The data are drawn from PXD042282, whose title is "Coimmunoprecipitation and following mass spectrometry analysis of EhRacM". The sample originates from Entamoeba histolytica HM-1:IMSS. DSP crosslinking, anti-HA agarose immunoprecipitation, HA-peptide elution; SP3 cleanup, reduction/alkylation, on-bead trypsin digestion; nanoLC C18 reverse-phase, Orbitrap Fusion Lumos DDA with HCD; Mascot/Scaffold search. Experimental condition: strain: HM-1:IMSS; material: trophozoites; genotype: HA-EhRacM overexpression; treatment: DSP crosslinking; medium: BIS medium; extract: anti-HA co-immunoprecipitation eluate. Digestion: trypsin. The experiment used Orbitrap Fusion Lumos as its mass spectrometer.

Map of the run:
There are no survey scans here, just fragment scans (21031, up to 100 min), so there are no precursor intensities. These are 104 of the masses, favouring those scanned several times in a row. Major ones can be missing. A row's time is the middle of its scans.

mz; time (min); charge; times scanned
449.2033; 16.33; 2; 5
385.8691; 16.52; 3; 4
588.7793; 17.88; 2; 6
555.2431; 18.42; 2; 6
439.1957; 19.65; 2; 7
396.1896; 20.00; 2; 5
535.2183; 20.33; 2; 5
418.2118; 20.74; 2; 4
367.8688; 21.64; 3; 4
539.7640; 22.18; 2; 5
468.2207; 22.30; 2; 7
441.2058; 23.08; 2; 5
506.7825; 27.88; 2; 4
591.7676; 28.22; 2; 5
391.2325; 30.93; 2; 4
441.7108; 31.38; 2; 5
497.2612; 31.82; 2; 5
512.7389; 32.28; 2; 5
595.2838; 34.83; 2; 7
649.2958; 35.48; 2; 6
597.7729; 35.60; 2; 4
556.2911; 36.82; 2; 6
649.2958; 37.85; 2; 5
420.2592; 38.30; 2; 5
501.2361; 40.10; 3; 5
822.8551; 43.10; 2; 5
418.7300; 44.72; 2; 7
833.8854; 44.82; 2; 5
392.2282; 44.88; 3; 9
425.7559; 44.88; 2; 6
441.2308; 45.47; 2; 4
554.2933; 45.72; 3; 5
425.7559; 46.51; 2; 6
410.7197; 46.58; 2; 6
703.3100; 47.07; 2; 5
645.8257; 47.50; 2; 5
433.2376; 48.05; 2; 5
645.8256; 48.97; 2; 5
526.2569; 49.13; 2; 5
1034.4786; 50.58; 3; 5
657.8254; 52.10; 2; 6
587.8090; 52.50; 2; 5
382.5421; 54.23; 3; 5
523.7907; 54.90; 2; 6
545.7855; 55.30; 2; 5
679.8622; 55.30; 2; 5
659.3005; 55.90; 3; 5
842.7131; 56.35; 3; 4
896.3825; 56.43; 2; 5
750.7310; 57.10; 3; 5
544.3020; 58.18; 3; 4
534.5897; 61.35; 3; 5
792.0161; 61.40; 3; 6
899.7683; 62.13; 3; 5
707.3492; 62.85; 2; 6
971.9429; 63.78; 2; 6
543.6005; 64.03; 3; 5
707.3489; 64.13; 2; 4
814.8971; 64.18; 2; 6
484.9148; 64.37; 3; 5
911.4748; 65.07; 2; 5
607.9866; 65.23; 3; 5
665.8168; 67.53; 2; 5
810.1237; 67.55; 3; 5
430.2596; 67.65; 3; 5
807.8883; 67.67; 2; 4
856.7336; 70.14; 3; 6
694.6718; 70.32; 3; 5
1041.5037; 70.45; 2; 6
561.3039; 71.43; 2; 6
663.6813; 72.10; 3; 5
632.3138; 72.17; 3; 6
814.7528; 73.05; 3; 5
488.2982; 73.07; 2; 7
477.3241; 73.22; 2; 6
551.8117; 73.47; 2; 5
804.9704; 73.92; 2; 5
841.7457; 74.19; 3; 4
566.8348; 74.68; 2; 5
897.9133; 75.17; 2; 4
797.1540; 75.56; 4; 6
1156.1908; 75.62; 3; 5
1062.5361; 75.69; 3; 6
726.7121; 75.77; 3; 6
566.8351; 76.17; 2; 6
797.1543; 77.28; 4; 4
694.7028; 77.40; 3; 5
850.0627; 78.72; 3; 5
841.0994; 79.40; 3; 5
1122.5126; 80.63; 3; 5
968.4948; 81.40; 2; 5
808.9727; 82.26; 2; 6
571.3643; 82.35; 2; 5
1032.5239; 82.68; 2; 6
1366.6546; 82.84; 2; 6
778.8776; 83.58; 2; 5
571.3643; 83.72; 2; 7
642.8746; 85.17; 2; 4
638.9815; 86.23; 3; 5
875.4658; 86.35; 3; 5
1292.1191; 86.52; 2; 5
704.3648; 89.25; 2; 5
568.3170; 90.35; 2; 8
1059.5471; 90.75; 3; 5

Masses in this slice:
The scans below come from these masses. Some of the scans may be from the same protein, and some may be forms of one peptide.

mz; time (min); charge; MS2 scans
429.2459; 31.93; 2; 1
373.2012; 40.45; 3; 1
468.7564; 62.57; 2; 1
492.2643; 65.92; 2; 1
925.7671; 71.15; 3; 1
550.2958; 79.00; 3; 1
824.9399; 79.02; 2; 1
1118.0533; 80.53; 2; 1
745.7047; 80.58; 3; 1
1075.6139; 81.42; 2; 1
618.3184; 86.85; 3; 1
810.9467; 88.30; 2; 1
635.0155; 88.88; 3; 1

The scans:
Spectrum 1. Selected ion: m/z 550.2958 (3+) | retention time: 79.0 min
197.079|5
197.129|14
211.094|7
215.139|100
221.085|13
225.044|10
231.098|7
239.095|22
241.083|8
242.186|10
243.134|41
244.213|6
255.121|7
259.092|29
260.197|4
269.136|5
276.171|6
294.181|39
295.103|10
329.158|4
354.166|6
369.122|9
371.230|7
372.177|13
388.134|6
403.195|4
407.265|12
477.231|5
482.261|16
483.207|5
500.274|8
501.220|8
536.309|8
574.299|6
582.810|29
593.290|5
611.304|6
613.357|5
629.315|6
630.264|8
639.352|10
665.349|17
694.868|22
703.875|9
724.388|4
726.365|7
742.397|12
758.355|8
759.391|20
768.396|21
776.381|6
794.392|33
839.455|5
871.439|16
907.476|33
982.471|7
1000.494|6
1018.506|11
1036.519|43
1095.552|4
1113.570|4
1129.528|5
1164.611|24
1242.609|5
Identified fragments: 294.181 y2; 407.265 y3; 536.309 y4; 665.349 y5; 794.392 y6; 907.476 y7; 1036.519 y8; 1164.611 y9; 582.810 y9^2; 639.352 y10^2; 703.875 y11^2; 768.396 y12^2; 243.134 b2; 372.177 b3; 613.357 b5; 742.397 b6; 1113.570 b9; 1242.609 b10; 276.171 y2-H2O; 776.381 y6-H2O; 1018.506 y8-H2O; 574.299 y9-NH3^2; 694.868 y11-H2O^2; 759.391 y12-H2O^2; 354.166 b3-H2O; 724.388 b6-H2O; 1095.552 b9-H2O; 215.139 a2; 231.098 internal EE-CO; 241.083 internal EE-H2O; 242.186 internal IK; 259.092 internal EE; 371.230 internal EIK; 388.134 internal EEE; 500.274 internal EEIK; 501.220 internal EIEE
Putative peptide: LEEIKEIEEEIFK, 0.99
Protein: ubiquitinyl hydrolase 1 (EHI_045440, C4LTF7)

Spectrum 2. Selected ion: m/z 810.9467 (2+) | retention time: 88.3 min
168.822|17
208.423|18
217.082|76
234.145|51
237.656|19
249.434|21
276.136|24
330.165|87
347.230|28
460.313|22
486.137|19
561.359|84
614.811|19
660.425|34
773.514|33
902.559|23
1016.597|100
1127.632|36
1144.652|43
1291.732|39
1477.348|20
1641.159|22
Identified fragments: 234.145 y2; 347.230 y3; 460.313 y4; 561.359 y5; 660.425 y6; 773.514 y7; 902.559 y8; 1016.597 y9; 1144.652 y10; 1291.732 y11; 217.082 b2; 330.165 b3; 1127.632 y10-NH3; 276.136 internal FQ
Putative peptide: TDLFQNELVTLLSK, 0.99
Protein: ubiquitinyl hydrolase 1 (EHI_045440, C4LTF7)

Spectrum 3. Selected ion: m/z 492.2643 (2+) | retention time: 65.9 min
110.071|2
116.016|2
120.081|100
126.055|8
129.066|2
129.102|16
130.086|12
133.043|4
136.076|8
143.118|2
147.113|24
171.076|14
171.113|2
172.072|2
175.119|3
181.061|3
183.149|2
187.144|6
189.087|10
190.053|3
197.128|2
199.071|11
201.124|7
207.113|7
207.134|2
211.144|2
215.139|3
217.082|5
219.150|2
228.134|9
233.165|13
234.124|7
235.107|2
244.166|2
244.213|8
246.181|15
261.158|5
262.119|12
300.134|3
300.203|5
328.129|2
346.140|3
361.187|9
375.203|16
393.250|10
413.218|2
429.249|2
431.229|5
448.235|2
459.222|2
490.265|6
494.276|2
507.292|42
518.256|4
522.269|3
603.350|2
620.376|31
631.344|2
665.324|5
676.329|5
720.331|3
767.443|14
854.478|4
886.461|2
Identified fragments: 147.113 y1; 246.181 y2; 393.250 y3; 507.292 y4; 620.376 y5; 767.443 y6; 854.478 y7; 217.082 b2; 129.102 y1-H2O; 130.086 y1-NH3; 490.265 y4-NH3; 603.350 y5-NH3; 199.071 b2-H2O; 346.140 b3-H2O; 459.222 b4-H2O; 720.331 b6-H2O; 189.087 a2; 207.113 internal SF-CO; 228.134 internal IN; 233.165 internal FI-CO; 234.124 internal NF-CO; 235.107 internal SF; 261.158 internal FI; 262.119 internal NF; 361.187 internal NFV; 375.203 internal FIN; 522.269 internal FINF; 120.081 imm(F)
Putative peptide: ESFINFVK, 0.99
Protein: ubiquitinyl hydrolase 1 (EHI_045440, C4LTF7)

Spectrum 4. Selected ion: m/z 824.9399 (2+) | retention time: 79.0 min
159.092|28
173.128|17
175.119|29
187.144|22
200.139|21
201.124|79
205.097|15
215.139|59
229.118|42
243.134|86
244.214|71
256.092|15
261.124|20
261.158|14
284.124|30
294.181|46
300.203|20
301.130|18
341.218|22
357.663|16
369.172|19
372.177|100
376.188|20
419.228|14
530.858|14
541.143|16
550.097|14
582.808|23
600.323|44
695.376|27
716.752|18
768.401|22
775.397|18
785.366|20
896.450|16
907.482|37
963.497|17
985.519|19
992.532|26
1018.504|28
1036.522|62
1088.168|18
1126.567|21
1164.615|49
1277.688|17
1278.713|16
The same neutral mass as scan 1, in a different charge state and at about the same time. Shared peaks include scan 1's b2, b3, y2, y7, y8, y9, y9^2 and y12^2.
Identified fragments: 294.181 y2; 907.482 y7; 1036.522 y8; 1164.615 y9; 582.808 y9^2; 1277.688 y10; 768.401 y12^2; 243.134 b2; 372.177 b3; 1018.504 y8-H2O; 215.139 a2
Putative peptide: LEEIKEIEEEIFK, 0.99
Protein: ubiquitinyl hydrolase 1 (EHI_045440, C4LTF7)

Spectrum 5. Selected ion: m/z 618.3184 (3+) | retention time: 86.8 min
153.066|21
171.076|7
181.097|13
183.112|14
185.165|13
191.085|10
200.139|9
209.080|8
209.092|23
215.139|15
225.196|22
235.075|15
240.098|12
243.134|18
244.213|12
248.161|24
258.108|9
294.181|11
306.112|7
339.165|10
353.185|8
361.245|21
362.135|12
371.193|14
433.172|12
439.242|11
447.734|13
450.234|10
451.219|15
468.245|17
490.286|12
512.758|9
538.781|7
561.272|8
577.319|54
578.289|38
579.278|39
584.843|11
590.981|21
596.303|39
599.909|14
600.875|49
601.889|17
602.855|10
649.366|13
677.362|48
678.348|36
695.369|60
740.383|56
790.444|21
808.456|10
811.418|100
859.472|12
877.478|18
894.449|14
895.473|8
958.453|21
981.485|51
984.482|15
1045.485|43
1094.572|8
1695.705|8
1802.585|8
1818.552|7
Identified fragments: 248.161 y2; 361.245 y3; 490.286 y4; 577.319 y5; 740.383 y6; 811.418 y7; 958.453 y8; 1045.485 y9; 468.245 b4; 596.303 b5; 695.369 b6; 808.456 b7; 981.485 y9-CH4SO; 1094.572 y10-CH4SO; 209.092 b2-NH3; 450.234 b4-H2O; 451.219 b4-NH3; 578.289 b5-H2O; 579.278 b5-NH3; 677.362 b6-H2O; 678.348 b6-NH3; 790.444 b7-H2O; 877.478 b8-H2O; 215.139 internal LT; 235.075 internal SM[+15.9949]; 240.098 internal EQ-H2O; 243.134 internal LE; 258.108 internal EQ; 306.112 internal SM[+15.9949]A; 353.185 internal LEQ-H2O; 371.193 internal LEQ
Putative peptide: QPLEQVLSM[+15.9949]AYSELTK, 0.99
Protein: ubiquitinyl hydrolase 1 (EHI_045440, C4LTF7)

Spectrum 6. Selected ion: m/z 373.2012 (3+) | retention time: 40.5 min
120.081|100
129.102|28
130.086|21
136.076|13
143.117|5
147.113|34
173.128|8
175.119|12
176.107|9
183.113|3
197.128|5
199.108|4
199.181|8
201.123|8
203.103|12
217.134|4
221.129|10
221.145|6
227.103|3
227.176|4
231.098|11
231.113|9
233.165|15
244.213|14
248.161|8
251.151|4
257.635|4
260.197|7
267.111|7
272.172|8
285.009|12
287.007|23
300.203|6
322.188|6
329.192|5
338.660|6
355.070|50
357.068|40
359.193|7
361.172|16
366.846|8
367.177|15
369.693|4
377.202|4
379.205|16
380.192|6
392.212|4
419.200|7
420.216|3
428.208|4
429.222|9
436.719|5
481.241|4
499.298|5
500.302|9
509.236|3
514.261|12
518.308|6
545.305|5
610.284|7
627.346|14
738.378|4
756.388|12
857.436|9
Identified fragments: 147.113 y1; 248.161 y2; 377.202 y3; 514.261 y4; 257.635 y4^2; 627.346 y5; 756.388 y6; 857.436 y7; 429.222 y7^2; 129.102 y1-H2O; 130.086 y1-NH3; 359.193 y3-H2O; 738.378 y6-H2O; 369.693 y6-H2O^2; 420.216 y7-H2O^2; 233.165 a2; 380.192 internal ELH; 481.241 internal TELH; 509.236 internal ELHE; 120.081 imm(F)
Putative peptide: LFTELHETK, 0.99
Protein: ubiquitinyl hydrolase 1 (EHI_045440, C4LTF7)

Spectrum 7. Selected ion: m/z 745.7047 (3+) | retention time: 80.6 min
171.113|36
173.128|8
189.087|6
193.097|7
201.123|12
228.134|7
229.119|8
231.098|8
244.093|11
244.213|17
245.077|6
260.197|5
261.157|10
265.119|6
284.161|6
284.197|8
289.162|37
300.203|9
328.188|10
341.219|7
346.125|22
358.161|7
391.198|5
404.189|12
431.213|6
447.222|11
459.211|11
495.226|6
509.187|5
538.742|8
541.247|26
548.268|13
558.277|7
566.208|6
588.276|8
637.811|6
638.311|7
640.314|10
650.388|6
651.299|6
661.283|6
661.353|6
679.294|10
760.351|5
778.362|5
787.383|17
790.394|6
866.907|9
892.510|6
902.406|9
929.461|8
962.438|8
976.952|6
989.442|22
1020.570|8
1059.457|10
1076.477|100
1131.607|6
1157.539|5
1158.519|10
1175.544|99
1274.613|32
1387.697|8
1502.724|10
Identified fragments: 261.157 y2; 447.222 y4; 548.268 y5; 661.353 y6; 790.394 y7; 962.438 y9; 1076.477 y10; 538.742 y10^2; 1175.544 y11; 588.276 y11^2; 189.087 b2; 1059.457 y10-NH3; 1157.539 y11-H2O; 1158.519 y11-NH3; 284.161 b3-H2O; 929.461 b9-H2O; 358.161 internal DEL; 431.213 internal SLTE; 459.211 internal DELT
Putative peptide: TSLTESLQSLVNGDELTGENK, 0.90
Protein: ubiquitinyl hydrolase 1 (EHI_045440, C4LTF7)
Probably co-isolated: GILGYTEDLVVSSDFVHDNR/3 at m/z 746.03, with 171.113 b2; 284.197 b3; 289.162 y2; 341.219 b4; 404.189 y3; 541.247 y4; 640.314 y5; 787.383 y6; 902.406 y7; 989.442 y8; 1274.613 y11; 1387.697 y12; 1502.724 y13

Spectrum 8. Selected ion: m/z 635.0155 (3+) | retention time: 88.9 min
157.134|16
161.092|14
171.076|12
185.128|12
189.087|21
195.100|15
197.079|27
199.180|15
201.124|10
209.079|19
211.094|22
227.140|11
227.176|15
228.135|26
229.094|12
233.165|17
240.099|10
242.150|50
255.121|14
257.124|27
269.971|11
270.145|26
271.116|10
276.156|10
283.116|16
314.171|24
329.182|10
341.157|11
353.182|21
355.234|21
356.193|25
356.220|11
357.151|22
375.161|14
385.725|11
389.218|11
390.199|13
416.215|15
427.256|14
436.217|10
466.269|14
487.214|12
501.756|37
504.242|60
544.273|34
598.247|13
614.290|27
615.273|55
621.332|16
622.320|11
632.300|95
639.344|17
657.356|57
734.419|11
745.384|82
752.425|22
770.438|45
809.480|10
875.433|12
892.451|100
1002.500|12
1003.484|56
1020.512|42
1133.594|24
Identified fragments: 276.156 y2; 390.199 y3; 504.242 y4; 632.300 y5; 745.384 y6; 892.451 y7; 1020.512 y8; 1133.594 y9; 189.087 b2; 416.215 b4; 544.273 b5; 657.356 b6; 770.438 b7; 487.214 y4-NH3; 614.290 y5-H2O; 615.273 y5-NH3; 875.433 y7-NH3; 1002.500 y8-H2O; 1003.484 y8-NH3; 501.756 y8-H2O^2; 171.076 b2-H2O; 270.145 b3-H2O; 639.344 b6-H2O; 752.425 b7-H2O; 161.092 a2; 199.180 internal IL-CO; 201.124 internal TV; 227.176 internal IL; 228.135 internal VQ; 229.094 internal NN; 242.150 internal QI; 257.124 internal QQ; 329.182 internal TVQ; 355.234 internal QIL; 356.193 internal VQQ; 357.151 internal QNN; 389.218 internal IQF
Putative peptide: STVQQILIQFIQNNEK, 0.99
Protein: ubiquitinyl hydrolase 1 (EHI_045440, C4LTF7)

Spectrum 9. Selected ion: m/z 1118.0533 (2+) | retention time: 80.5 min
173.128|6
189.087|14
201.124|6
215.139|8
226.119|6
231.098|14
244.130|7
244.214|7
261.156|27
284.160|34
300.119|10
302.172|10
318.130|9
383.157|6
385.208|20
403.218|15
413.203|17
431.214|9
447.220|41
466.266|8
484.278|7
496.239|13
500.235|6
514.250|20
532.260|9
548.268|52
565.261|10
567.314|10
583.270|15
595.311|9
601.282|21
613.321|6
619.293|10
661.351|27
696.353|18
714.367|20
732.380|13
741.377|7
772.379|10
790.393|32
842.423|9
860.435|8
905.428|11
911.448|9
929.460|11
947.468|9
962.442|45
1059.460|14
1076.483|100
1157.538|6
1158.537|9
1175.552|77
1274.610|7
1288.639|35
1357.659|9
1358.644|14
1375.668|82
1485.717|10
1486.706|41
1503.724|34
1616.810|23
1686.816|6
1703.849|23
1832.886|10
The same neutral mass as scan 7, in a different charge state and at about the same time. Recurring here: scan 7's y2, y4, y5, y6, y7, y9, y10 and y11.
Identified fragments: 261.156 y2; 447.220 y4; 548.268 y5; 661.351 y6; 790.393 y7; 905.428 y8; 962.442 y9; 1076.483 y10; 1175.552 y11; 1288.639 y12; 1375.668 y13; 1503.724 y14; 1616.810 y15; 1703.849 y16; 1832.886 y17; 189.087 b2; 302.172 b3; 403.218 b4; 532.260 b5; 619.293 b6; 732.380 b7; 860.435 b8; 947.468 b9; 244.130 y2-NH3; 772.379 y7-H2O; 1059.460 y10-NH3; 1157.538 y11-H2O; 1158.537 y11-NH3; 1357.659 y13-H2O; 1358.644 y13-NH3; 1485.717 y14-H2O; 1486.706 y14-NH3; 1686.816 y16-NH3; 284.160 b3-H2O; 385.208 b4-H2O; 514.250 b5-H2O; 601.282 b6-H2O; 714.367 b7-H2O; 842.423 b8-H2O; 929.460 b9-H2O; 173.128 internal SL-CO; 201.124 internal SL; 215.139 internal LT; 231.098 internal TE; 300.119 internal TES-H2O; 318.130 internal TES; 431.214 internal SLTE
Putative peptide: TSLTESLQSLVNGDELTGENK, 0.99
Protein: ubiquitinyl hydrolase 1 (EHI_045440, C4LTF7)

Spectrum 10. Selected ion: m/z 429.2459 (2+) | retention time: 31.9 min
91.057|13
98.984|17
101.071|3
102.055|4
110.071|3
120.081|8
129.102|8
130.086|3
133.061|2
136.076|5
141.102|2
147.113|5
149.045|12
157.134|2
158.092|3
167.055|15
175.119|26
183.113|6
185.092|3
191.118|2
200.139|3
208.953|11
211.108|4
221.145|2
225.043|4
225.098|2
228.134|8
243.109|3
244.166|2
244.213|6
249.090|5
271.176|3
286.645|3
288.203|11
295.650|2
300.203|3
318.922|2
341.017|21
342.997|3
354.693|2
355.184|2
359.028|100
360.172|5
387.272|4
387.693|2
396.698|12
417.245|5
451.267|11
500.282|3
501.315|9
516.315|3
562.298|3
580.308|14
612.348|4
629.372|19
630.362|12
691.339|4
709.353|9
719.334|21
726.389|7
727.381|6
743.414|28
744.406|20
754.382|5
Identified fragments: 175.119 y1; 417.245 y3; 516.315 y4; 630.362 y5; 744.406 y6; 228.134 b2; 158.092 y1-NH3; 612.348 y5-H2O; 726.389 y6-H2O; 727.381 y6-NH3; 211.108 b2-NH3; 200.139 a2; 102.055 imm(E)
Putative peptide: INNVIER, 0.95
Protein: ubiquitinyl hydrolase 1 (EHI_045440, C4LTF7)
Probably co-isolated: INQNVIR/2 at m/z 428.75, with 288.203 y2; 387.272 y3; 501.315 y4; 629.372 y5; 743.414 y6

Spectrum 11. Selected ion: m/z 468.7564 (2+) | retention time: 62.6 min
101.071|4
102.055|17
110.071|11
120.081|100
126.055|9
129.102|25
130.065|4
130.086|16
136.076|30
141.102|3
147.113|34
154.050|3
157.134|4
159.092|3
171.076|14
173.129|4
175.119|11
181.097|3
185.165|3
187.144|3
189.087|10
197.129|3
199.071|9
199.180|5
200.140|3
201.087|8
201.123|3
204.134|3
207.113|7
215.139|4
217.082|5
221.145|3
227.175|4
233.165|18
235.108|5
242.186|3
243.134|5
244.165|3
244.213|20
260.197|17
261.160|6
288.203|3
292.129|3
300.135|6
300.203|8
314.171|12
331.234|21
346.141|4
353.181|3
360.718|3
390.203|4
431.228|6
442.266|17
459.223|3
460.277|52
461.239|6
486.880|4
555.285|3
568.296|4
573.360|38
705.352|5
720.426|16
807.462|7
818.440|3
Identified fragments: 147.113 y1; 260.197 y2; 331.234 y3; 460.277 y4; 573.360 y5; 720.426 y6; 360.718 y6^2; 807.462 y7; 217.082 b2; 129.102 y1-H2O; 130.086 y1-NH3; 242.186 y2-H2O; 442.266 y4-H2O; 199.071 b2-H2O; 346.141 b3-H2O; 459.223 b4-H2O; 102.055 a1; 189.087 a2; 201.087 internal EA; 207.113 internal SF-CO; 215.139 internal IE-CO; 233.165 internal FI-CO; 235.108 internal SF; 243.134 internal IE; 261.160 internal FI; 314.171 internal IEA; 390.203 internal FIE; 461.239 internal FIEA; 120.081 imm(F)
Putative peptide: ESFIEALK, 0.99
Protein: ubiquitinyl hydrolase 1 (EHI_045440, C4LTF7)

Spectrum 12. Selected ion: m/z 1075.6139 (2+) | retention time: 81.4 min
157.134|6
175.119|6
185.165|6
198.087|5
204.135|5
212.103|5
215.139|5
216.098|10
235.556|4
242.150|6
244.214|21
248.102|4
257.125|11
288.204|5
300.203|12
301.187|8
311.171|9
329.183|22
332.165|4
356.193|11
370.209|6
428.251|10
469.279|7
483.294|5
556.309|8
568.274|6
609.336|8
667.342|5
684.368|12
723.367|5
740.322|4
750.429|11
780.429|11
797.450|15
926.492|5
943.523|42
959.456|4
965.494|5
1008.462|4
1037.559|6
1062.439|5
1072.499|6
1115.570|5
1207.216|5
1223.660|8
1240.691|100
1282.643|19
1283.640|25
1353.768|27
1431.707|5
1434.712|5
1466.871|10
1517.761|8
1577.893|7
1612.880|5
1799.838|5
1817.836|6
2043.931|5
Identified fragments: 204.135 y2; 943.523 y9; 1240.691 y12; 1353.768 y13; 1466.871 y14; 216.098 b2; 329.183 b3; 428.251 b4; 556.309 b5; 684.368 b6; 797.450 b7; 926.492 y9-NH3; 1223.660 y12-NH3; 1577.893 y15-NH3; 198.087 b2-H2O; 311.171 b3-H2O; 667.342 b6-NH3; 780.429 b7-NH3; 301.187 a3; 212.103 internal PN; 215.139 internal TL; 242.150 internal QI; 257.125 internal QQ; 356.193 internal VQQ; 370.209 internal QQI; 469.279 internal LVQQ; 483.294 internal QQII
Putative peptide: NTLVQQIIPSLPNNSLTLGK, 0.90
Protein: ubiquitinyl hydrolase 1 (EHI_045440, C4LTF7)

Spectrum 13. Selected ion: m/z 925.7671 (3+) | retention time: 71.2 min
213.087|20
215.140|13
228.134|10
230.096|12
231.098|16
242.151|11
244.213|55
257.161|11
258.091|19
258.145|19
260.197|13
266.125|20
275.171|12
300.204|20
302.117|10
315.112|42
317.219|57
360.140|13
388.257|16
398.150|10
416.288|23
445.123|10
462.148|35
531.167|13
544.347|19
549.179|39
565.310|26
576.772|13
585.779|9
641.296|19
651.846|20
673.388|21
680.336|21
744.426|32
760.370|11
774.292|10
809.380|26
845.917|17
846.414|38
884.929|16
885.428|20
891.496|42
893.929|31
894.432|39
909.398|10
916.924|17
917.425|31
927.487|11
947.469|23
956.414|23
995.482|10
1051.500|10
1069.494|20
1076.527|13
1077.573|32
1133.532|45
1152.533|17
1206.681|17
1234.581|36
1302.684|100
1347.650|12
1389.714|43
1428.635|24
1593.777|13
Identified fragments: 275.171 y2; 388.257 y3; 846.414 y7; 947.469 y8; 1133.532 y10; 1234.581 y11; 266.125 b2; 565.310 b5; 680.336 b6; 809.380 b7; 956.414 b8; 1069.494 b9; 585.779 b10^2; 1428.635 b12; 257.161 y2-H2O; 258.145 y2-NH3; 1152.533 b10-H2O; 576.772 b10-H2O^2; 641.296 b11-H2O^2; 360.140 internal TEE
Putative peptide: HQSIVDEM[+15.9949]LTEEITGETDDDLLQK, 0.99
Protein: ubiquitinyl hydrolase 1 (EHI_045440, C4LTF7)
Probably co-isolated: C[+57.0215]PGM[+15.9949]SPQWFAEQVGIK/2 at m/z 925.93, with 258.091 b2; 260.197 y2; 315.112 b3; 317.219 y3; 416.288 y4; 462.148 b4; 544.347 y5; 549.179 b5; 673.388 y6; 744.426 y7; 774.292 b7; 891.496 y8; 1077.573 y9; 1302.684 y11; 1389.714 y12; 1593.777 y14

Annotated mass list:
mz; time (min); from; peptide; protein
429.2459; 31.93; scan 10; INNVIER; ubiquitinyl hydrolase 1 (C4LTF7)
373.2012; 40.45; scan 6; LFTELHETK; ubiquitinyl hydrolase 1 (C4LTF7)
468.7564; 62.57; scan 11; ESFIEALK; ubiquitinyl hydrolase 1 (C4LTF7)
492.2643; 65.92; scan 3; ESFINFVK; ubiquitinyl hydrolase 1 (C4LTF7)
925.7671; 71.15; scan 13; HQSIVDEM[+15.9949]LTEEITGETDDDLLQK; ubiquitinyl hydrolase 1 (C4LTF7)
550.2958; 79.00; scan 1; LEEIKEIEEEIFK; ubiquitinyl hydrolase 1 (C4LTF7)
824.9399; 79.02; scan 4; LEEIKEIEEEIFK; ubiquitinyl hydrolase 1 (C4LTF7)
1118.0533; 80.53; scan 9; TSLTESLQSLVNGDELTGENK; ubiquitinyl hydrolase 1 (C4LTF7)
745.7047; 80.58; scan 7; TSLTESLQSLVNGDELTGENK; ubiquitinyl hydrolase 1 (C4LTF7)
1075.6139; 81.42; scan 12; NTLVQQIIPSLPNNSLTLGK; ubiquitinyl hydrolase 1 (C4LTF7)
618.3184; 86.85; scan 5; QPLEQVLSM[+15.9949]AYSELTK; ubiquitinyl hydrolase 1 (C4LTF7)
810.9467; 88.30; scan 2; TDLFQNELVTLLSK; ubiquitinyl hydrolase 1 (C4LTF7)
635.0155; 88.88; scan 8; STVQQILIQFIQNNEK; ubiquitinyl hydrolase 1 (C4LTF7)

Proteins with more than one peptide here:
- Scans 1, 2, 3, 4, 5, 6, 7, 8, 9, 10, 11, 12 and 13: 11 peptides of ubiquitinyl hydrolase 1 (EHI_045440, C4LTF7). These scans cover residues 134-141, 165-184, 343-351, 448-468, 736-773, 942-949, 956-971, 1020-1035, 1353-1359 and 1384-1396 of its 1477 residues.